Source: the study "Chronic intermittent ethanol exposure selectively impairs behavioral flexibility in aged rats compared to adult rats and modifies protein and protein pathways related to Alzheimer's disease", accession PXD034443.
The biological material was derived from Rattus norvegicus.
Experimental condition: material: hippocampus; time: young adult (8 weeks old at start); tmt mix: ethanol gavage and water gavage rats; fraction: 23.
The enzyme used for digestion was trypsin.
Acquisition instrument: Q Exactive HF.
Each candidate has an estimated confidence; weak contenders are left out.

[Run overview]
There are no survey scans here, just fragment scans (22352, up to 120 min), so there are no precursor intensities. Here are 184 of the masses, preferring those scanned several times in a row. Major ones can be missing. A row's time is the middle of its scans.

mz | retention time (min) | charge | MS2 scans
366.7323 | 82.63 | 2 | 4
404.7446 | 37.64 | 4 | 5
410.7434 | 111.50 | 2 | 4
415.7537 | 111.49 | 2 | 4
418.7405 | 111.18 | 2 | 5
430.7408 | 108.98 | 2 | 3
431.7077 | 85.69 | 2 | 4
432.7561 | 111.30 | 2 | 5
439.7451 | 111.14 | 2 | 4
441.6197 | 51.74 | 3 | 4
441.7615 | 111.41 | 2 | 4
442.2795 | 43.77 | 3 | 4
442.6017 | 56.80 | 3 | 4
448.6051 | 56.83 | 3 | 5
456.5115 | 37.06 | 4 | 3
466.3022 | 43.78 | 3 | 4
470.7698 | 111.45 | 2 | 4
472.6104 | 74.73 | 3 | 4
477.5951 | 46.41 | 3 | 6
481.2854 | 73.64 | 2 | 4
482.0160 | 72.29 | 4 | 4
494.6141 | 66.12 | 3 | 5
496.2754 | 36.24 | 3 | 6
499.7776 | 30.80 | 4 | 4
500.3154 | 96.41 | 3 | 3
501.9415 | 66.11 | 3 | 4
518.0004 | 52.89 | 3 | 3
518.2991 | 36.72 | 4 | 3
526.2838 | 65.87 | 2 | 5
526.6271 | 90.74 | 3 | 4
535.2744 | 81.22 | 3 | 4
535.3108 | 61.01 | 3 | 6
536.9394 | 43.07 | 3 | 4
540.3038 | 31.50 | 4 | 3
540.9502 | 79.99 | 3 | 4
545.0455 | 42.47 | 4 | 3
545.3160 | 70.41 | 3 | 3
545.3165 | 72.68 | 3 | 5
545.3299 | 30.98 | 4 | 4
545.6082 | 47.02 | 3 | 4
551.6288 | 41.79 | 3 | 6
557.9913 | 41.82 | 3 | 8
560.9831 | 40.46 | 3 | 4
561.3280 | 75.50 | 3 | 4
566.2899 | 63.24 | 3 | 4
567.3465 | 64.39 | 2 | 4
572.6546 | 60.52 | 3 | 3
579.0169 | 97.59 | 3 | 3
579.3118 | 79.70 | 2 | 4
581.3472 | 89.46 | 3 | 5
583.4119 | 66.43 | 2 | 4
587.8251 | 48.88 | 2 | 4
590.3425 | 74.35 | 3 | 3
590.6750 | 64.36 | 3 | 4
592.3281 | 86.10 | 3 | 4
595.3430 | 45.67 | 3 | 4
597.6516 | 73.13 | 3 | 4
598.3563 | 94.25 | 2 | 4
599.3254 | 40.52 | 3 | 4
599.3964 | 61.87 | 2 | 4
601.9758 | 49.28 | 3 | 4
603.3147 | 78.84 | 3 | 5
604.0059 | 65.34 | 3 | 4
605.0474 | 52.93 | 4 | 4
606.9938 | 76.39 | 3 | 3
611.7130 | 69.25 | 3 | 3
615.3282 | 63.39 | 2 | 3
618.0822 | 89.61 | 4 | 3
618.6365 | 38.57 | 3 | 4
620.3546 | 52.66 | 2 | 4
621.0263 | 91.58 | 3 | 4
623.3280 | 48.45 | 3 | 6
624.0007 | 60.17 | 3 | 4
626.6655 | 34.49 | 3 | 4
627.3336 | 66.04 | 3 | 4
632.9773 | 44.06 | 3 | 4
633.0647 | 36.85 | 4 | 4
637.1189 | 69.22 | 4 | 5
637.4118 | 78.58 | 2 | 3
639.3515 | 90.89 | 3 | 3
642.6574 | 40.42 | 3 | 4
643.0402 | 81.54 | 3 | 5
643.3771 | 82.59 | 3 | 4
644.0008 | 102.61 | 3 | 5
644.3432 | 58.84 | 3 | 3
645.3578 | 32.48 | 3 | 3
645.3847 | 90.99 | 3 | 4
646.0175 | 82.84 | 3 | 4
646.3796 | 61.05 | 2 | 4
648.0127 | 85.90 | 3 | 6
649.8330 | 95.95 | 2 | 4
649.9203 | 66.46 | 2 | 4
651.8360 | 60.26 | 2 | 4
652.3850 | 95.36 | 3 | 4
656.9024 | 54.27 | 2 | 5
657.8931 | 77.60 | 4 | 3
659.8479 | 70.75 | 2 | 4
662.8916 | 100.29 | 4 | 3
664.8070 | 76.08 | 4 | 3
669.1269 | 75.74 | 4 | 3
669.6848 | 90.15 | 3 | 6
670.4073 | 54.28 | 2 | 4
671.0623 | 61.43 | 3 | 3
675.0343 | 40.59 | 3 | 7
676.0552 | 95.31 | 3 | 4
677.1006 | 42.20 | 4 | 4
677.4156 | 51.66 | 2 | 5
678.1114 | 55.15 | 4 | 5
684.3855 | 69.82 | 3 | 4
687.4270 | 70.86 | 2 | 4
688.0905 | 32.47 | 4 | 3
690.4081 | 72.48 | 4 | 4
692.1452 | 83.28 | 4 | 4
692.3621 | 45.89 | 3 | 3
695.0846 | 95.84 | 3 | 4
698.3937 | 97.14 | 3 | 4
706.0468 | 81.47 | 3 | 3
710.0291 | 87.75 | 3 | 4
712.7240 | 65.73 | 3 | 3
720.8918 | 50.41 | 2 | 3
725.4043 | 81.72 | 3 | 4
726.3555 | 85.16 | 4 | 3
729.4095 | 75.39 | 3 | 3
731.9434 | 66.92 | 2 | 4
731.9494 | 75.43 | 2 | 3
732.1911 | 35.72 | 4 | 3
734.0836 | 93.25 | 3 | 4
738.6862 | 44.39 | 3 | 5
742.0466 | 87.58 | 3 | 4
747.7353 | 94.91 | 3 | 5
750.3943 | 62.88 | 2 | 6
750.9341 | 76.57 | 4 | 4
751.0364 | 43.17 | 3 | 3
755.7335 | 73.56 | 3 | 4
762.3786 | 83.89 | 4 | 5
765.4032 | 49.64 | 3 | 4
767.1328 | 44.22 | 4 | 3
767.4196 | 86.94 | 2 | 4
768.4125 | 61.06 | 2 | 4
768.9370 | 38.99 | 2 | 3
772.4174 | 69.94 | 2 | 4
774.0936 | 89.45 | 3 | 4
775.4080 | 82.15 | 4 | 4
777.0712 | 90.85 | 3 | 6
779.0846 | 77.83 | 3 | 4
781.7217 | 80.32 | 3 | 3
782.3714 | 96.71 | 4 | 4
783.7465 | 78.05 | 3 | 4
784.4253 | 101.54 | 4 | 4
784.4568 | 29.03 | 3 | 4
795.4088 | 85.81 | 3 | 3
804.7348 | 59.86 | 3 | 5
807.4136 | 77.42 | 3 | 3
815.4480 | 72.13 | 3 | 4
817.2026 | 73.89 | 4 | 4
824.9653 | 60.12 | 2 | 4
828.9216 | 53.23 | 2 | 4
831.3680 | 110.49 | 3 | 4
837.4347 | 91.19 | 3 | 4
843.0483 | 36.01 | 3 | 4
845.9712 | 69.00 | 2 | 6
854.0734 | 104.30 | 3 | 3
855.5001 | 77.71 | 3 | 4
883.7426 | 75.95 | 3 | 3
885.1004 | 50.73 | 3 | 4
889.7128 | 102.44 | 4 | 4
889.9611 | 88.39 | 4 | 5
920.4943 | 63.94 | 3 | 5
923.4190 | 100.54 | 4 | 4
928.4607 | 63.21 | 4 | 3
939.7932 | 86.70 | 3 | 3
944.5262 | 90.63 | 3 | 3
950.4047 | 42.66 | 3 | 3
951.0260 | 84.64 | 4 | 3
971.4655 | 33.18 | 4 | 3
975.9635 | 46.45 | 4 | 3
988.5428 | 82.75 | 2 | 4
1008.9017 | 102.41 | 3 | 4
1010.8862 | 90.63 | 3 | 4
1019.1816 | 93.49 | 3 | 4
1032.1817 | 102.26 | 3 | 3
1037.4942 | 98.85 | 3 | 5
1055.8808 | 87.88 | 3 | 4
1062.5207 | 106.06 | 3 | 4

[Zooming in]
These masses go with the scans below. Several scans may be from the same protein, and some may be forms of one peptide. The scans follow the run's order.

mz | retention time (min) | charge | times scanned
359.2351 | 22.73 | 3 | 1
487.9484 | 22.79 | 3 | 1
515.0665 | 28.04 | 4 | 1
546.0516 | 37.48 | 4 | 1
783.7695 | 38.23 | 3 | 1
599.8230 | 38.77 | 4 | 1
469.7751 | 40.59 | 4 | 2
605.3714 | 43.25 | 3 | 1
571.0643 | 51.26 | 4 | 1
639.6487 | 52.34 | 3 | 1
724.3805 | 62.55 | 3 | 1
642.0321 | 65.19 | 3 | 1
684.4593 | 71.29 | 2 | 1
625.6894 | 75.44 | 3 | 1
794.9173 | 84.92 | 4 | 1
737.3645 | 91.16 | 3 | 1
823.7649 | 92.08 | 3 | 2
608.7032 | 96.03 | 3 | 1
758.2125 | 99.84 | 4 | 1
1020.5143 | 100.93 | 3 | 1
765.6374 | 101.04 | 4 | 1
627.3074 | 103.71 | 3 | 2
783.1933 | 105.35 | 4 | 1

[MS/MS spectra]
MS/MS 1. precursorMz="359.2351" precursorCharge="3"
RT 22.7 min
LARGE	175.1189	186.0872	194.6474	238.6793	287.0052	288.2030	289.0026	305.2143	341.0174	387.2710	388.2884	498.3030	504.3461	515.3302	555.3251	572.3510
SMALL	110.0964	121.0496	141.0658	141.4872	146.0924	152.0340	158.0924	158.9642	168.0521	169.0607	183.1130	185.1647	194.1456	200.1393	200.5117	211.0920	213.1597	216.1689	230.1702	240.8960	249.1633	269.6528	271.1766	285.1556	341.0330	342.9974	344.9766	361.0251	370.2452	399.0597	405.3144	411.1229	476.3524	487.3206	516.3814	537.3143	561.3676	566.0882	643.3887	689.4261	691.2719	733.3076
Shortlist:
#1 K[+304.2071]AGQVIR (0.85)
#2 [+304.2071]-KAGQVIR (0.10)
The fragments leave the site open.
From: Rab GDP dissociation inhibitor alpha (Gdi1, P50398)
Ions assigned, assuming the first:
y1-NH3 158.0924
y1 175.1189
VI-CO internal 185.1647
GQ internal 186.0872
VI internal 213.1597
y2-NH3 271.1766
GQV internal 285.1556
y2 288.2030
intact tag 305.2143
y3-NH3 370.2452
y3 387.2710
a1 405.3144
a2 476.3524
b2-NH3 487.3206
y4-NH3 498.3030
b2 504.3461
y4 515.3302
y5-NH3 555.3251
b3 561.3676
y5 572.3510
y6 643.3887
b4 689.4261

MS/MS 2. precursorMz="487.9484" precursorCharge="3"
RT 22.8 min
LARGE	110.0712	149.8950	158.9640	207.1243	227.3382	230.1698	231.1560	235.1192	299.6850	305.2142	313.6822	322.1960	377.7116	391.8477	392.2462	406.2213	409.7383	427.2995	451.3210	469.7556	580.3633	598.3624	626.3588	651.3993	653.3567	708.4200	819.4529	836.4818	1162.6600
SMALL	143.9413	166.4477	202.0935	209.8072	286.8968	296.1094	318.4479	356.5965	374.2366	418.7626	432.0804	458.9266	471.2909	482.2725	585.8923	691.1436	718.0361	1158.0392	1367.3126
Shortlist:
#1 [+304.2071]-SPHQGAEK[+304.2071] (0.99)
From: CRACD like (Cracdl, A0A8I6AQQ3)
Ions assigned:
imm(H) 110.0712
PH-CO internal 207.1243
PH internal 235.1192
intact tag 305.2142
b3++ 313.6822
b4++ 377.7116
b1 392.2462
b5++ 406.2213
y5-H2O++ 409.7383
y1 451.3210
b2-H2O 471.2909
prec-NH3+++ 482.2725
y2 580.3633
a3 598.3624
b3 626.3588
y3 651.3993
y4 708.4200
y5-NH3 819.4529
y5 836.4818

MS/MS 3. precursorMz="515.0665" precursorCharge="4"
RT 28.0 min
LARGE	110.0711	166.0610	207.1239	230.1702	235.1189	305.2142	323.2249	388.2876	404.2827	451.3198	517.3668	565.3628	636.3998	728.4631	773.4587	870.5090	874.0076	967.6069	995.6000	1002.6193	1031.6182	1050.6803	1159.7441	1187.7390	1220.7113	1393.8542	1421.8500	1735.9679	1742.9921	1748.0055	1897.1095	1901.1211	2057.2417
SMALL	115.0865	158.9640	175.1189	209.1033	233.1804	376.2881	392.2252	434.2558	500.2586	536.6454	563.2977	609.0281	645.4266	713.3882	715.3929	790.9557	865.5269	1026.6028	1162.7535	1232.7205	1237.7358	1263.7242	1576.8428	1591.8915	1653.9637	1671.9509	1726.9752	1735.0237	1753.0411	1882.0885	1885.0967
Shortlist:
#1 [+304.2071]-VK[+304.2071]EHYRANK[+304.2071] (0.55)
From: Neuroligin-1 (Nlgn1, Q62765), if the peptide is right
Ions assigned:
imm(H) 110.0711
intact tag 305.2142
a1 376.2881
b1 404.2827
y1 451.3198
y2 565.3628
y3 636.3998
a6 1393.8542
b6 1421.8500
y8 1653.9637
prec 2057.2417

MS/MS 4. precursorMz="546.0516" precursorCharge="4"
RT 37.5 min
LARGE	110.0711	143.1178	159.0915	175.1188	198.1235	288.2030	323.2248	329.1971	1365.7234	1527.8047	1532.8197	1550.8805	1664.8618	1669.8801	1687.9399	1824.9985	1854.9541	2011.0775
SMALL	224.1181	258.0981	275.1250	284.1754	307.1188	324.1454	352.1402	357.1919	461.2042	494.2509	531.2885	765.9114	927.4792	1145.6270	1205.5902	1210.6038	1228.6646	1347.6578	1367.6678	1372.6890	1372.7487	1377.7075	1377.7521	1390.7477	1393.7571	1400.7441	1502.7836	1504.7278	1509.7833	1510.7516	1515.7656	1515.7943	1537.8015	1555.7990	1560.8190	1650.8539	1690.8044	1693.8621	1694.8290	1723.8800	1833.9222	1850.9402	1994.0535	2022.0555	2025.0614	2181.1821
Shortlist: not identified

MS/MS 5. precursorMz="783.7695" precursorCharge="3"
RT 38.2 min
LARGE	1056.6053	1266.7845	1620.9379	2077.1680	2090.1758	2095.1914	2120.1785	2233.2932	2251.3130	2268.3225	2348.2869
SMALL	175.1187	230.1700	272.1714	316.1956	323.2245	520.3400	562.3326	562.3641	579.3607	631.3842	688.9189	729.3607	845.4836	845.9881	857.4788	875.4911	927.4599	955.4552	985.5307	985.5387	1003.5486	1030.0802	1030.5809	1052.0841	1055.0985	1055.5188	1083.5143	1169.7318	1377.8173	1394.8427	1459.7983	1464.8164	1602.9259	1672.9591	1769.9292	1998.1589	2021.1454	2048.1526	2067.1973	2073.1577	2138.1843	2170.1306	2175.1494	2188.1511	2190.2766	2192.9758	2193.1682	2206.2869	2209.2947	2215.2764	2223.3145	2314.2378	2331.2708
Shortlist:
#1 [+304.2071]-TRS[+79.9663]PEQPGTK[+304.2071]PPLPR (0.99)
From: CRACD like (Cracdl, A0A8I6AQQ3)
Ions assigned:
y1 175.1187
y2 272.1714
b3-H3PO4++ 316.1956
y5-NH3 562.3326
b2 562.3641
y5 579.3607
b3-H3PO4 631.3842
y10-H2O++ 688.9189
b3 729.3607
y13-H3PO4++ 845.4836
y13-H3PO4++ isotope 845.9881
b5-H3PO4 857.4788
a5 927.4599
b5 955.4552
b6-H3PO4 985.5387
a6 1055.5188
b6 1083.5143
y8 1169.7318
y9 1266.7845
y10-NH3 1377.8173
y10 1394.8427
y12-H2O 1602.9259
y12 1620.9379
b10-H3PO4 1672.9591
y13-H2O 1769.9292

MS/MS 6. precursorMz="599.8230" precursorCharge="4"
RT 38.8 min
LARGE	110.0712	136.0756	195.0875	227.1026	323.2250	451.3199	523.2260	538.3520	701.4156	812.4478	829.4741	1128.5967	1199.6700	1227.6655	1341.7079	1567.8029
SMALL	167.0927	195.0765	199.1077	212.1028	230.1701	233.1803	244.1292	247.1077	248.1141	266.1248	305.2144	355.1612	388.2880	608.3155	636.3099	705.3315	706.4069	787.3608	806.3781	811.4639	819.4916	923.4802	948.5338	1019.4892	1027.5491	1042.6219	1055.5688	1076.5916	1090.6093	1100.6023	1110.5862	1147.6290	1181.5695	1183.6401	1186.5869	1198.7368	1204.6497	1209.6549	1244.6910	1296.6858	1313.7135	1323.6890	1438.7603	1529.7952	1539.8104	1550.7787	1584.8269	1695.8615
Shortlist:
#1 [+304.2071]-HGAGAEISTVNPEQYSK[+304.2071] (0.99)
From: Phosphatidylinositol 5-phosphate 4-kinase type-2 beta (Pip4k2b, O88377) (or a close relative)
Ions assigned:
imm(H) 110.0712
imm(Y) 136.0756
PE-CO internal 199.1077
NP internal 212.1028
PE internal 227.1026
intact tag 305.2144
PEQ internal 355.1612
y1 451.3199
y2 538.3520
y3 701.4156
y4-H2O 811.4639
y4-NH3 812.4478
y4 829.4741
b8 1027.5491
y6 1055.5688
a9 1100.6023
b9-H2O 1110.5862
b9 1128.5967
a10 1199.6700
b10-H2O 1209.6549
b10 1227.6655
a11 1313.7135
b11-H2O 1323.6890
b11 1341.7079
b12 1438.7603
a13 1539.8104
b13-NH3 1550.7787
b13 1567.8029
b14 1695.8615

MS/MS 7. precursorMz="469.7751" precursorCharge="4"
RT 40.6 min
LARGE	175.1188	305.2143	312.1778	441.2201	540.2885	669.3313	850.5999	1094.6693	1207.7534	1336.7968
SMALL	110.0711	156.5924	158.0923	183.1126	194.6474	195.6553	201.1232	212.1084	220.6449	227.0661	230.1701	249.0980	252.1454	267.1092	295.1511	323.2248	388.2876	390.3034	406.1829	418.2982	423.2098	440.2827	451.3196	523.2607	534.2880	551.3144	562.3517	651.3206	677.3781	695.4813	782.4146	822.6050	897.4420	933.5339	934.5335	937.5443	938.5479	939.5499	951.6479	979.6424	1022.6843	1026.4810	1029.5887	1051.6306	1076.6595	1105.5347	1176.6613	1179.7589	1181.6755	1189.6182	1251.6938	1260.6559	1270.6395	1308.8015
Shortlist:
#1 [+304.2071]-LK[+304.2071]EDLEVEHR (0.99)
From: A-kinase anchoring protein 9 (Akap9, A0A0G2K548)
Ions assigned:
imm(H) 110.0711
y2++ 156.5924
y1-NH3 158.0923
y1 175.1188
y3-H2O++ 212.1084
EH-H2O internal 249.0980
EH internal 267.1092
y2-NH3 295.1511
intact tag 305.2143
y2 312.1778
a1 390.3034
b1 418.2982
y3-H2O 423.2098
y3 441.2201
y4-NH3 523.2607
y4 540.2885
K[+304.2071]E internal 562.3517
y5-H2O 651.3206
y5 669.3313
K[+304.2071]ED internal 677.3781
y6 782.4146
a2 822.6050
b2 850.5999
y7 897.4420
prec++ 938.5479
a3 951.6479
b3 979.6424
y8 1026.4810
b4-H2O 1076.6595
b4 1094.6693
a5 1179.7589
b5 1207.7534
a6 1308.8015
b6 1336.7968

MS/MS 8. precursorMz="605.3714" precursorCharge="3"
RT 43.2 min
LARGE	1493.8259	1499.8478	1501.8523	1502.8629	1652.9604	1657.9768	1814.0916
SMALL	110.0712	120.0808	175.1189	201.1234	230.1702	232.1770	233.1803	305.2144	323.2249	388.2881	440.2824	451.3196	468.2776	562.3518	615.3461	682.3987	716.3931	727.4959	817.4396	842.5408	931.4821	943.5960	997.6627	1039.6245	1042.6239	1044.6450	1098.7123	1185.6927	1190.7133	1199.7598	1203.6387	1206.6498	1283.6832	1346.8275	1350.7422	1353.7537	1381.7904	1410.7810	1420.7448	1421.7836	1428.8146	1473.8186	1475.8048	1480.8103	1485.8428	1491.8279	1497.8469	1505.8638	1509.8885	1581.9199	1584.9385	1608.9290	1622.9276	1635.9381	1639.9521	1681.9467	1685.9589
Shortlist:
#1 [+304.2071]-YFTTNK[+304.2071]K[+304.2071] (0.90)
From: AP-2 complex subunit beta (Ap2b1, P62944)
Ions assigned:
imm(F) 120.0808
intact tag 305.2144
a1 440.2824
y1 451.3196
b1 468.2776
b2 615.3461
b6++ 682.3987
b3 716.3931
b4 817.4396
b5 931.4821
y3 997.6627
y4 1098.7123
y5 1199.7598
y6 1346.8275
prec 1814.0916

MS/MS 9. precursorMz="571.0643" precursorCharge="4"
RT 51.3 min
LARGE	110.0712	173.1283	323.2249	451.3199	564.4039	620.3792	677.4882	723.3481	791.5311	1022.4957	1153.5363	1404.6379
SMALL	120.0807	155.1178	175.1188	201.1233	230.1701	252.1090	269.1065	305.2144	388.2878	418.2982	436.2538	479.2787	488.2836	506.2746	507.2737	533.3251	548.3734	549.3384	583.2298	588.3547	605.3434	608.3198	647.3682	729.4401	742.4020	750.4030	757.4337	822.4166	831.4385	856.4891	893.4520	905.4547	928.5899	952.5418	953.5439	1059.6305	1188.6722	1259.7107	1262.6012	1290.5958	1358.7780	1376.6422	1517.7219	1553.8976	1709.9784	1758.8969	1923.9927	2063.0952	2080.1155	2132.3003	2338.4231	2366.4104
Shortlist:
#1 [+304.2071]-TVSSEDVAEMHNILK[+304.2071] (0.99)
From: Phosphatidylinositol 5-phosphate 4-kinase type-2 beta (Pip4k2b, O88377)
Ions assigned:
imm(H) 110.0712
intact tag 305.2144
y1 451.3199
y2 564.4039
y3 677.4882
y4 791.5311
b6-H2O 905.4547
y5 928.5899
y6 1059.6305
y7 1188.6722
y8 1259.7107
y9 1358.7780
y13-H2O 1758.8969

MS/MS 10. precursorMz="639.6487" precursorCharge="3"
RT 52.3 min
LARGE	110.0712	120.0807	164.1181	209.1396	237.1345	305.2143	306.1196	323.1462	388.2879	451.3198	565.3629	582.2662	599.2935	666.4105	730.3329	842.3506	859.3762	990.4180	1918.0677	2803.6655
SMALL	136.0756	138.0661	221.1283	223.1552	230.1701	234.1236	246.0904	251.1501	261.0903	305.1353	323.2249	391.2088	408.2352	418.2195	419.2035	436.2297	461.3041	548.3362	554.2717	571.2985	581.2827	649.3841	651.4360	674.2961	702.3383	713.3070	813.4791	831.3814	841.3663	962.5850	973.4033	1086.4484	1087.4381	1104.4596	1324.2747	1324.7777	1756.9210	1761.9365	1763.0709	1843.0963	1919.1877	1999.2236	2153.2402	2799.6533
Shortlist:
#1 QGHIYMEMNFTNK[+304.2071] (0.99)
From: AP-2 complex subunit beta (Ap2b1, P62944)
Ions assigned:
imm(H) 110.0712
imm(F) 120.0807
imm(Y) 136.0756
HI-CO internal 223.1552
MN internal 246.0904
HI internal 251.1501
ME internal 261.0903
b3-H2O 305.1353
intact tag 305.2143
b3-NH3 306.1196
b3 323.1462
a4 408.2352
b4-H2O 418.2195
b4-NH3 419.2035
b4 436.2297
y1 451.3198
y2-NH3 548.3362
y2 565.3629
a5 571.2985
b5-H2O 581.2827
b5-NH3 582.2662
b5 599.2935
y3-NH3 649.3841
y3 666.4105
a6 702.3383
b6-NH3 713.3070
b6 730.3329
y4 813.4791
a7 831.3814
b7-H2O 841.3663
b7-NH3 842.3506
b7 859.3762
b8 990.4180
b9-H2O 1086.4484
b9-NH3 1087.4381
b9 1104.4596

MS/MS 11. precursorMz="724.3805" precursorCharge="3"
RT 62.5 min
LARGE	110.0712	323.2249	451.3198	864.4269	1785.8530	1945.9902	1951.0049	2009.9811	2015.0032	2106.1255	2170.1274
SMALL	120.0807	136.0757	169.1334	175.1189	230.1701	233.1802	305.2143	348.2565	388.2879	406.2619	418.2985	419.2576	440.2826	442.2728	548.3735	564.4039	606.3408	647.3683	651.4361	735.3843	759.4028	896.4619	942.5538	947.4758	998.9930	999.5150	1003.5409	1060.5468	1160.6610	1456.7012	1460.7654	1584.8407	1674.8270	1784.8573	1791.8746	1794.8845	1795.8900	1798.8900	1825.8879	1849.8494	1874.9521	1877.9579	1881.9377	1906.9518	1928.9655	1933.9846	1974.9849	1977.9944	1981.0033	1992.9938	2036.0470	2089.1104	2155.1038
Shortlist:
#1 [+304.2071]-NVEGQDM[+15.9949]LYQSLK[+304.2071] plus a sodium ion in place of a proton (+21.982 Da), site not determined (0.40)
From: AP-2 complex subunit beta (Ap2b1, P62944), if the peptide is right
Ions assigned:
imm(Y) 136.0757
intact tag 305.2143
b1 419.2576
y1 451.3198
y2 564.4039
b3 647.3683
y3 651.4361
y5 942.5538
b10-CH4SO 1456.7012
y10-CH4SO 1460.7654

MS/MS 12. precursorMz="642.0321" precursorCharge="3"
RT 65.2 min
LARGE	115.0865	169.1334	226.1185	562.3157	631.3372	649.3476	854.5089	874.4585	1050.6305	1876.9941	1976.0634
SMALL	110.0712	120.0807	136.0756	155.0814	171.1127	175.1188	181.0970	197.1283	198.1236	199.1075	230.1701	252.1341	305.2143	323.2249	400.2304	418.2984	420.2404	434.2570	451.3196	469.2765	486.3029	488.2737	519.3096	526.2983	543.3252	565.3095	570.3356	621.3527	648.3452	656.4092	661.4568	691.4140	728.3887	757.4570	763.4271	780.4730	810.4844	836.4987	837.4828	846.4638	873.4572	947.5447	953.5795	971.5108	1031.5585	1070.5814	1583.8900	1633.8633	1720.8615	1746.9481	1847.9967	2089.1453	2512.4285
Shortlist:
#1 [+304.2071]-EQSPQPVPTLGPLTR (0.99)
From: Transmembrane prolyl 4-hydroxylase (P4htm, A6I372)
Ions assigned:
GP internal 155.0814
PV-CO internal 169.1334
LG internal 171.1127
y1 175.1188
PT-H2O internal 181.0970
PV internal 197.1283
PQ-CO internal 198.1236
PT internal 199.1075
PQ internal 226.1185
intact tag 305.2143
b1 434.2570
y4-NH3 469.2765
y4 486.3029
y5-NH3 526.2983
y5 543.3252
b2 562.3157
a3 621.3527
b3-H2O 631.3372
b3 649.3476
y6 656.4092
b4-H2O 728.3887
y7 757.4570
y8-H2O 836.4987
y8-NH3 837.4828
a5 846.4638
y8 854.5089
b5 874.4585
y9 953.5795
b6 971.5108
y10 1050.6305
b7 1070.5814

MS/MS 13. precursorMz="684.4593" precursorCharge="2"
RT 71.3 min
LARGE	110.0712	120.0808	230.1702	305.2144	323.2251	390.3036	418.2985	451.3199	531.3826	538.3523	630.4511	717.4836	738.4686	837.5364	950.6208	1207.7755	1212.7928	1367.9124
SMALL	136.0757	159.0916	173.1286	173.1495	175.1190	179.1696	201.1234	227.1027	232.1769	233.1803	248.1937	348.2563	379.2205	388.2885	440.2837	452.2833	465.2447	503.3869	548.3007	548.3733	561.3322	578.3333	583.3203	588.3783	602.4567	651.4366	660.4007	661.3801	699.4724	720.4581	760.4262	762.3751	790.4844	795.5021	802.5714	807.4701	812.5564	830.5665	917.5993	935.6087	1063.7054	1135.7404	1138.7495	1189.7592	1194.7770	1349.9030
Shortlist:
#1 [+304.2071]-IIVSISK[+304.2071] (0.99)
From: Neuron navigator 3 (Nav3, A0A8I6ANV3)
Ions assigned:
SI-CO internal 173.1286
SI internal 201.1234
intact tag 305.2144
a1 390.3036
b1 418.2985
y1 451.3199
a2 503.3869
b2 531.3826
y2 538.3523
a3 602.4567
b3 630.4511
y3 651.4366
b4-H2O 699.4724
b4 717.4836
y4-H2O 720.4581
y4 738.4686
a5 802.5714
b5-H2O 812.5564
b5 830.5665
y5 837.5364
b6 917.5993
y6 950.6208
prec 1367.9124

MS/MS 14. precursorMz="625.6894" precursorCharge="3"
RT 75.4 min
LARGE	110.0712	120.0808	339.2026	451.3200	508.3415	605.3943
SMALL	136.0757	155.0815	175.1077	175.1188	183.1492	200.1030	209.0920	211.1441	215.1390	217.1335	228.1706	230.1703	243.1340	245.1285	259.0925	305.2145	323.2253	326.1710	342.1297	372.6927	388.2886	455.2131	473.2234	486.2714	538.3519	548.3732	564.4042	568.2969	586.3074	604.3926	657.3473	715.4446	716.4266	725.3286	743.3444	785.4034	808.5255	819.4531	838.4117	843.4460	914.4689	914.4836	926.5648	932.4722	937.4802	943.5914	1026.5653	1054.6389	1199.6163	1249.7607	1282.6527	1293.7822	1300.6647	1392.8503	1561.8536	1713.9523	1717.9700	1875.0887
Shortlist:
#1 LEETLAQFPLQPGK[+304.2071] (0.99)
From: Trafficking protein particle complex subunit 9 (Trappc9, E9PU02)
Ions assigned:
imm(F) 120.0808
PG internal 155.0815
PL-CO internal 183.1492
AQ internal 200.1030
PL internal 211.1441
a2 215.1390
FP-CO internal 217.1335
b2 243.1340
FP internal 245.1285
EE internal 259.0925
intact tag 305.2145
PLQ internal 339.2026
y1 451.3200
b4-H2O 455.2131
b4 473.2234
QFPL internal 486.2714
y2 508.3415
b5-H2O 568.2969
b5 586.3074
y3 605.3943
b6 657.3473
y4-H2O 715.4446
y4-NH3 716.4266
b7 785.4034
b8-H2O 914.4689
y6-NH3 926.5648
b8 932.4722
y6 943.5914

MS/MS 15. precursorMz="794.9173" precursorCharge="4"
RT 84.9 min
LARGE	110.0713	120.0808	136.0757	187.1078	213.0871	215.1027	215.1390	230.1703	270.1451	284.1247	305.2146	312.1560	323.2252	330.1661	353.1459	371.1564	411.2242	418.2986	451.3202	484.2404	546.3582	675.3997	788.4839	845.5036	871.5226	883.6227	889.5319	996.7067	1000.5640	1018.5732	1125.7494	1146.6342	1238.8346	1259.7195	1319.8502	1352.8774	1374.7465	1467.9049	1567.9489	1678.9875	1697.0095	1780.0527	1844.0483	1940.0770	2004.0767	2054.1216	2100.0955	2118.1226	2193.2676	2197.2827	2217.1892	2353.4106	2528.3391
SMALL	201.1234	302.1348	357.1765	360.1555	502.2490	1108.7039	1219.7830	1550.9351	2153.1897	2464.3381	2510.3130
Shortlist:
#1 DVSSLFPDVVNC[+57.0215]M[+15.9949]QTDNLELK[+304.2071]K[+304.2071] (0.95)
From: AP-2 complex subunit beta (Ap2b1, P62944)
Ions assigned:
imm(F) 120.0808
a2 187.1078
SL internal 201.1234
PD internal 213.0871
b2 215.1027
b3-H2O 284.1247
b3 302.1348
intact tag 305.2146
PDV internal 312.1560
NLE internal 357.1765
FPD internal 360.1555
b4-H2O 371.1564
PDVV internal 411.2242
y1 451.3202
b5-H2O 484.2404
b5 502.2490
y2 883.6227
y3 996.7067
y4 1125.7494
y5 1238.8346
y6 1352.8774
y7 1467.9049
y8-H2O 1550.9351
y9-H2O 1678.9875
y9 1697.0095
y10-CH4SO 1780.0527
y10 1844.0483
y11-CH4SO 1940.0770
y11 2004.0767
y12-CH4SO 2054.1216
y12-H2O 2100.0955
y12 2118.1226
y13-CH4SO 2153.1897
y13 2217.1892
y16-CH4SO 2464.3381
y16-H2O 2510.3130
y16 2528.3391

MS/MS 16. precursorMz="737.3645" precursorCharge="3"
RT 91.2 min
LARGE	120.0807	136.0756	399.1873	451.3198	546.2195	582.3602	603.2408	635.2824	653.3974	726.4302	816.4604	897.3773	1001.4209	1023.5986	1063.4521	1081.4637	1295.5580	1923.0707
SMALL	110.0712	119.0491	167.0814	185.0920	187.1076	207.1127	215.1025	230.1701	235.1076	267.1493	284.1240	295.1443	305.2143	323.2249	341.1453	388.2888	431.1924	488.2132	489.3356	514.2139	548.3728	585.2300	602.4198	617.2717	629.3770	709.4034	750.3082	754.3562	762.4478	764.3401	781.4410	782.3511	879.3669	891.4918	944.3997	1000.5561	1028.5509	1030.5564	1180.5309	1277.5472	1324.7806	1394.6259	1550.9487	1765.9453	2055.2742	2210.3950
Shortlist:
#1 FFGPGEFDPSVDVYAMK[+304.2071] (0.99)
From: Phosphatidylinositol 5-phosphate 4-kinase type-2 beta (Pip4k2b, O88377)
Ions assigned:
imm(F) 120.0807
imm(Y) 136.0756
PS-H2O internal 167.0814
PS internal 185.0920
SV internal 187.1076
YA-CO internal 207.1127
VD internal 215.1025
YA internal 235.1076
a2 267.1493
PGE internal 284.1240
b2 295.1443
intact tag 305.2143
GPGE internal 341.1453
DPSV internal 399.1873
PGEF internal 431.1924
y1 451.3198
PGEFD internal 546.2195
y2 582.3602
b6-H2O 617.2717
b6 635.2824
y3 653.3974
a7 754.3562
b7-H2O 764.3401
b7 782.3511
y4 816.4604
b8-H2O 879.3669
b8 897.3773
y6 1030.5564
b10-H2O 1063.4521
b10 1081.4637
b11 1180.5309
b12-H2O 1277.5472
b12 1295.5580
b13 1394.6259

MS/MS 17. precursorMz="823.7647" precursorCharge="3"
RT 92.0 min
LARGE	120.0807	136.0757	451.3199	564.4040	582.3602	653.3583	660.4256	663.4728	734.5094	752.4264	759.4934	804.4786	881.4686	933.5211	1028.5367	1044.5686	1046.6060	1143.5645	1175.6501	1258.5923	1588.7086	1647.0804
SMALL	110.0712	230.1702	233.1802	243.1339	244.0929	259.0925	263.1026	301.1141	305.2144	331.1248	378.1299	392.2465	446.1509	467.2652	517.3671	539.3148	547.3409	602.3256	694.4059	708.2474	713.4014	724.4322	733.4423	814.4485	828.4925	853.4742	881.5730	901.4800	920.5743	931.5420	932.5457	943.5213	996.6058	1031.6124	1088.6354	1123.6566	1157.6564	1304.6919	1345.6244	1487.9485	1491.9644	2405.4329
Shortlist:
#1 [+304.2071]-VISEAELEEYTSTMMK[+304.2071] (0.99)
From: Secretagogin (Scgn, F1LN07)
Ions assigned:
imm(Y) 136.0757
intact tag 305.2144
y1 451.3199
b2 517.3671
y2 582.3602
y3 713.4014
b4 733.4423
b5 804.4786
y4 814.4485
y5 901.4800
b6 933.5211
b7 1046.6060
b8 1175.6501
b9 1304.6919

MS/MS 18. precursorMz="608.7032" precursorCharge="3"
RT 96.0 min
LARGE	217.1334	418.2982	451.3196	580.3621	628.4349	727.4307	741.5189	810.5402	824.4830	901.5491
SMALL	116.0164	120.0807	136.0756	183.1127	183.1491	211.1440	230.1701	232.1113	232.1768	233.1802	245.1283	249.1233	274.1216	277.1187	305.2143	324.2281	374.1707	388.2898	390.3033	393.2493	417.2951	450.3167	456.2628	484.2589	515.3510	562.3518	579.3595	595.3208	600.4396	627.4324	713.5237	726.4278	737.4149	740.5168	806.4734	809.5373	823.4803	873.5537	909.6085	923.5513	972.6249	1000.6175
Shortlist:
#1 [+304.2071]-IPLLC[+57.0215]VPFEK[+304.2071] (0.99)
From: Trafficking protein particle complex subunit 9 (Trappc9, E9PU02)
Ions assigned:
imm(F) 120.0807
PL-CO internal 183.1491
PL internal 211.1440
PF-CO internal 217.1334
PF internal 245.1283
FE-CO internal 249.1233
LC[+57.0215] internal 274.1216
FE internal 277.1187
intact tag 305.2143
PLL internal 324.2281
PFE internal 374.1707
a1 390.3033
b1 418.2982
y1 451.3196
PLLC[+57.0215] internal 484.2589
b2 515.3510
y2-H2O 562.3518
y2 580.3621
a3 600.4396
b3 628.4349
a4 713.5237
y3 727.4307
b4 741.5189
y4-H2O 806.4734
y4 824.4830
a5 873.5537
b5 901.5491
y5 923.5513
a6 972.6249
b6 1000.6175

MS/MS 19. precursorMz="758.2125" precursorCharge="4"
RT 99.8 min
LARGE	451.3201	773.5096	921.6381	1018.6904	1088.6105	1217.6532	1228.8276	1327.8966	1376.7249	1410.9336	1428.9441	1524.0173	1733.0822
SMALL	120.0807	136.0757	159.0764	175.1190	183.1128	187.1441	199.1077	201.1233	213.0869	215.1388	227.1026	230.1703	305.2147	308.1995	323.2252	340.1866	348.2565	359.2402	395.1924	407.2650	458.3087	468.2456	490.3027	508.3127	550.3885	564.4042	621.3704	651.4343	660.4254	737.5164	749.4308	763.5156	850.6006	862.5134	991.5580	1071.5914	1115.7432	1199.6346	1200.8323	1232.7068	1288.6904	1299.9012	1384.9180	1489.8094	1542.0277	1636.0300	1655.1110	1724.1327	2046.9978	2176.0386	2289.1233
Shortlist:
#1 [+304.2071]-K[+304.2071]LAPPLVTLLSAEPELQYVALR (0.99)
From: a variant or close relative of AP-2 complex subunit beta (Ap2b1, P62944)
Ions assigned:
imm(Y) 136.0757
SA internal 159.0764
y1 175.1190
VT-H2O internal 183.1128
TL-CO internal 187.1441
EP-CO internal 199.1077
VT internal 201.1233
TL internal 215.1388
EP internal 227.1026
intact tag 305.2147
PPL internal 308.1995
PEL internal 340.1866
y3 359.2402
PPLV internal 407.2650
y4 458.3087
PELQ internal 468.2456
PPLVT internal 508.3127
y5 621.3704
b1 737.5164
y6 749.4308
b2 850.6006
y7 862.5134
b3 921.6381
y8 991.5580
b4 1018.6904
y9-NH3 1071.5914
y9 1088.6105
b5 1115.7432
y10-H2O 1199.6346
a6 1200.8323
y10 1217.6532
b6 1228.8276
y11 1288.6904
a7 1299.9012
b7 1327.8966
b8-H2O 1410.9336
b8 1428.9441
b9-H2O 1524.0173
b9 1542.0277
b10 1655.1110
b11-H2O 1724.1327

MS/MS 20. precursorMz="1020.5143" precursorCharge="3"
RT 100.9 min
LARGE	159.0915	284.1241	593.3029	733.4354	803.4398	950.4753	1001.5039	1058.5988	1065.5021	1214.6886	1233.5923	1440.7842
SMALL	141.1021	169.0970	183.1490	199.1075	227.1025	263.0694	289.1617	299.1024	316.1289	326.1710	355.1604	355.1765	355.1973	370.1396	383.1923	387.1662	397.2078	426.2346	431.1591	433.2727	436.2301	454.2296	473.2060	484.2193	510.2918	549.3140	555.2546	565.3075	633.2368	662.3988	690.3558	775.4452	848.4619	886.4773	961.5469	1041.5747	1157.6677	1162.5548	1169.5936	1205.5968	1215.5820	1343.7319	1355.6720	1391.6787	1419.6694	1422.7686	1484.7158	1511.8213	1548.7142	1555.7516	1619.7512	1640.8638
Shortlist:
#1 [+304.2071]-QC[+57.0215]PIM[+15.9949]DPAWEAPEGVPIDAIIFGGR (0.99)
From: Phosphoenolpyruvate carboxykinase [GTP], mitochondrial (Pck2, F1LQJ7)
Ions assigned:
PA-CO internal 141.1021
imm(W) 159.0915
PA internal 169.0970
PE-CO internal 199.1075
PE internal 227.1025
M[+15.9949]D internal 263.0694
DPA internal 284.1241
y3 289.1617
WE internal 316.1289
PID internal 326.1710
APEG internal 355.1604
PAW internal 355.1765
PEGV internal 383.1923
AWE internal 387.1662
PIDA internal 397.2078
M[+15.9949]DPA internal 431.1591
b1 433.2727
y4 436.2301
PIM[+15.9949]D internal 473.2060
PAWE internal 484.2193
PIDAI internal 510.2918
y5 549.3140
PAWEA internal 555.2546
a2 565.3075
b2 593.3029
y6 662.3988
b3 690.3558
y7 733.4354
a4 775.4452
b4 803.4398
y8 848.4619
b5-CH4SO 886.4773
b5 950.4753
y9 961.5469
b6-CH4SO 1001.5039
y10-NH3 1041.5747
y10 1058.5988
b6 1065.5021
y11 1157.6677
b7 1162.5548
b8-CH4SO 1169.5936
a8 1205.5968
y12 1214.6886
b8-H2O 1215.5820
b8 1233.5923
y13 1343.7319
b9-CH4SO 1355.6720
a9 1391.6787
b9 1419.6694
y14-H2O 1422.7686
y14 1440.7842
b10-CH4SO 1484.7158
y15 1511.8213
b10 1548.7142
b11-CH4SO 1555.7516
b11 1619.7512
y16 1640.8638

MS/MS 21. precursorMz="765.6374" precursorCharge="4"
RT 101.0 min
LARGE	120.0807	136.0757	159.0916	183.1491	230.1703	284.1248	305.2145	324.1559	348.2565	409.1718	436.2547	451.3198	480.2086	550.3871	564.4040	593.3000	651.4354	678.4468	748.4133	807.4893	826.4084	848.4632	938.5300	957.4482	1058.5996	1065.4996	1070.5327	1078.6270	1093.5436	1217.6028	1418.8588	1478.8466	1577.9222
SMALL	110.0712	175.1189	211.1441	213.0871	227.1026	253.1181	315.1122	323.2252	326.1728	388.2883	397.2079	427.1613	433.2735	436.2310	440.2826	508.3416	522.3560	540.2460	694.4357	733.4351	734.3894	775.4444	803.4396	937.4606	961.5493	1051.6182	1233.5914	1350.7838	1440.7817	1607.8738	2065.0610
Same neutral mass as scan 20, at another charge and at about the same time. The peaks in common include scan 20's b6, b8, y4, y7, y8, y9, y10 and y14.
Shortlist:
#1 [+304.2071]-QC[+57.0215]PIM[+15.9949]DPAWEAPEGVPIDAIIFGGR (0.99)
From: Phosphoenolpyruvate carboxykinase [GTP], mitochondrial (Pck2, F1LQJ7)
Ions assigned:
imm(F) 120.0807
imm(W) 159.0916
y1 175.1189
DPA internal 284.1248
intact tag 305.2145
PID internal 326.1728
PIDA internal 397.2079
b1 433.2735
y4 436.2310
b2 593.3000
y7 733.4351
a4 775.4444
b4 803.4396
y8 848.4632
y9 961.5493
y10 1058.5996
b6 1065.4996
b8 1233.5914
y14 1440.7817

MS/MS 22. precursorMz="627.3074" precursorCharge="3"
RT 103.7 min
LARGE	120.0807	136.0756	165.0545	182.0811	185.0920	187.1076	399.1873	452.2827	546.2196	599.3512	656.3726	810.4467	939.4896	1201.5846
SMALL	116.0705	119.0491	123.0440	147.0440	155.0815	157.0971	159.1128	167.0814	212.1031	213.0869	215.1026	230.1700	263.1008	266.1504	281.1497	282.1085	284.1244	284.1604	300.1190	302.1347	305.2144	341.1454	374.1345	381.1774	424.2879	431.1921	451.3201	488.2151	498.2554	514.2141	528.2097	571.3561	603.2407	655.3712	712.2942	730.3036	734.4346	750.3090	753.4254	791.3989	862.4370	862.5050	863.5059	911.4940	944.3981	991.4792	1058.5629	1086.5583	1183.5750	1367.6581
Shortlist:
#1 [+304.2071]-FFGPGEFDPSVDVY (0.99)
From: Phosphatidylinositol 5-phosphate 4-kinase type-2 beta (Pip4k2b, O88377)
Ions assigned:
imm(F) 120.0807
imm(Y) 136.0756
GP internal 155.0815
PS-CO internal 157.0971
SV-CO internal 159.1128
PS-H2O internal 167.0814
y1 182.0811
PS internal 185.0920
SV internal 187.1076
GPG internal 212.1031
DP internal 213.0869
VD internal 215.1026
FD internal 263.1008
PSV-H2O internal 266.1504
y2 281.1497
DPS-H2O internal 282.1085
PGE internal 284.1244
PSV internal 284.1604
DPS internal 300.1190
SVD internal 302.1347
intact tag 305.2144
GPGE internal 341.1454
DPSV internal 399.1873
a1 424.2879
PGEF internal 431.1921
b1 452.2827
PSVDV internal 498.2554
PGEFD internal 546.2196
a2 571.3561
b2 599.3512
b3 656.3726
b4 753.4254
b5 810.4467
a6 911.4940
b6 939.4896
a7 1058.5629
b7 1086.5583
b8-H2O 1183.5750
b8 1201.5846
b10-H2O 1367.6581

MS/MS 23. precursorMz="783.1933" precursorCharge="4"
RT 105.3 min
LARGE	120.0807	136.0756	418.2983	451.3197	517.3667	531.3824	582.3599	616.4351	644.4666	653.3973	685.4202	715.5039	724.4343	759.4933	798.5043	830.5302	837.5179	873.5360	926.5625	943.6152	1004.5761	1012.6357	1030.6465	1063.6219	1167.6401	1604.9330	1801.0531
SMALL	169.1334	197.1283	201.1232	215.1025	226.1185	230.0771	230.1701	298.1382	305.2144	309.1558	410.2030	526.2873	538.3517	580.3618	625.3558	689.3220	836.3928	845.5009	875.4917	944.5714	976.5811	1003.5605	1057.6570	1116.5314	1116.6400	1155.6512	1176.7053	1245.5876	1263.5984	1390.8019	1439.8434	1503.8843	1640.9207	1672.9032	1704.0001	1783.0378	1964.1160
Shortlist:
#1 [+304.2071]-LVVVDISPAGTTPGSYLGNFIAAMK[+304.2071] (0.99)
From: sn-1-specific diacylglycerol lipase ABHD11 (Abhd11, A0A8I6AS56)
Ions assigned:
imm(F) 120.0807
imm(Y) 136.0756
IS internal 201.1232
VD internal 215.1025
PAG internal 226.1185
intact tag 305.2144
b1 418.2983
y1 451.3197
b2 517.3667
y2 582.3599
b3 616.4351
y3 653.3973
b4 715.5039
y4 724.4343
b5 830.5302
y5 837.5179
b6 943.6152
b7-H2O 1012.6357
b7 1030.6465
y8 1155.6512
b12-H2O 1439.8434
y13 1672.9032

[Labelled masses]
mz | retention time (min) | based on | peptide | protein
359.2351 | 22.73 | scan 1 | K[+304.2071]AGQVIR (site uncertain) | Gdi1
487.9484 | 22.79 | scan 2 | [+304.2071]-SPHQGAEK[+304.2071] | Cracdl
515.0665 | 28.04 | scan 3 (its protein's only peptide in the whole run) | [+304.2071]-VK[+304.2071]EHYRANK[+304.2071] (uncertain) | Nlgn1, if the peptide is right (rests on one peptide)
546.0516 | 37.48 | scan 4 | unknown | -
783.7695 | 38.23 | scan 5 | [+304.2071]-TRS[+79.9663]PEQPGTK[+304.2071]PPLPR | Cracdl
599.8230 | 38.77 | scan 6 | [+304.2071]-HGAGAEISTVNPEQYSK[+304.2071] | Pip4k2b (or a close relative)
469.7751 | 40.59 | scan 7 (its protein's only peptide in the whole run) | [+304.2071]-LK[+304.2071]EDLEVEHR | Akap9 (rests on one peptide)
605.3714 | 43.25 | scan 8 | [+304.2071]-YFTTNK[+304.2071]K[+304.2071] | Ap2b1
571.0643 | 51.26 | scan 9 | [+304.2071]-TVSSEDVAEMHNILK[+304.2071] | Pip4k2b
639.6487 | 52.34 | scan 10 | QGHIYMEMNFTNK[+304.2071] | Ap2b1
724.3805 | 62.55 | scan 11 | [+304.2071]-NVEGQDM[+15.9949]LYQSLK[+304.2071] with a sodium ion in place of a proton (+21.982 Da) (unlocalised) (only a guess) | Ap2b1, if the peptide is right
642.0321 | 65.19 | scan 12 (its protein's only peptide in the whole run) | [+304.2071]-EQSPQPVPTLGPLTR | P4htm (rests on one peptide)
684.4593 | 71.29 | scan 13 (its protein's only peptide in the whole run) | [+304.2071]-IIVSISK[+304.2071] | Nav3 (rests on one peptide)
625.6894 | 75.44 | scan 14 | LEETLAQFPLQPGK[+304.2071] | Trappc9
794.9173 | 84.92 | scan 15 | DVSSLFPDVVNC[+57.0215]M[+15.9949]QTDNLELK[+304.2071]K[+304.2071] | Ap2b1
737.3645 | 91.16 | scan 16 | FFGPGEFDPSVDVYAMK[+304.2071] | Pip4k2b
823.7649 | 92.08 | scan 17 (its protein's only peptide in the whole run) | [+304.2071]-VISEAELEEYTSTMMK[+304.2071] | Scgn (rests on one peptide)
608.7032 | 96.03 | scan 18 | [+304.2071]-IPLLC[+57.0215]VPFEK[+304.2071] | Trappc9
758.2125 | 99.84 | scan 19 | [+304.2071]-K[+304.2071]LAPPLVTLLSAEPELQYVALR | a variant or close relative of Ap2b1
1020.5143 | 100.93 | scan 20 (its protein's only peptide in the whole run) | [+304.2071]-QC[+57.0215]PIM[+15.9949]DPAWEAPEGVPIDAIIFGGR | Pck2 (rests on one peptide)
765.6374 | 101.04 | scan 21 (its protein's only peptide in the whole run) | [+304.2071]-QC[+57.0215]PIM[+15.9949]DPAWEAPEGVPIDAIIFGGR | Pck2 (rests on one peptide)
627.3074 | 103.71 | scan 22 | [+304.2071]-FFGPGEFDPSVDVY | Pip4k2b
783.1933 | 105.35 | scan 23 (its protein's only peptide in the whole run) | [+304.2071]-LVVVDISPAGTTPGSYLGNFIAAMK[+304.2071] | Abhd11 (rests on one peptide)

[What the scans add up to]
- Scans 2 and 5: 2 peptides of CRACD like (Cracdl, A0A8I6AQQ3). These scans cover residues 943-957 and 997-1004 of its 1160 residues.
- Scans 6, 9, 16 and 22: 4 peptides of Phosphatidylinositol 5-phosphate 4-kinase type-2 beta (Pip4k2b, O88377). These scans cover residues 151-165, 336-352 and 389-405 of its 416 residues. 1 of the peptides could also come from a close relative.
- Scans 8, 10, 15 and 19: 4 peptides of AP-2 complex subunit beta (Ap2b1, P62944) or of its close relatives. Scan 11 may belong here too.
- Scans 14 and 18: 2 peptides of Trafficking protein particle complex subunit 9 (Trappc9, E9PU02). These scans cover residues 175-184 and 762-775 of its 1139 residues.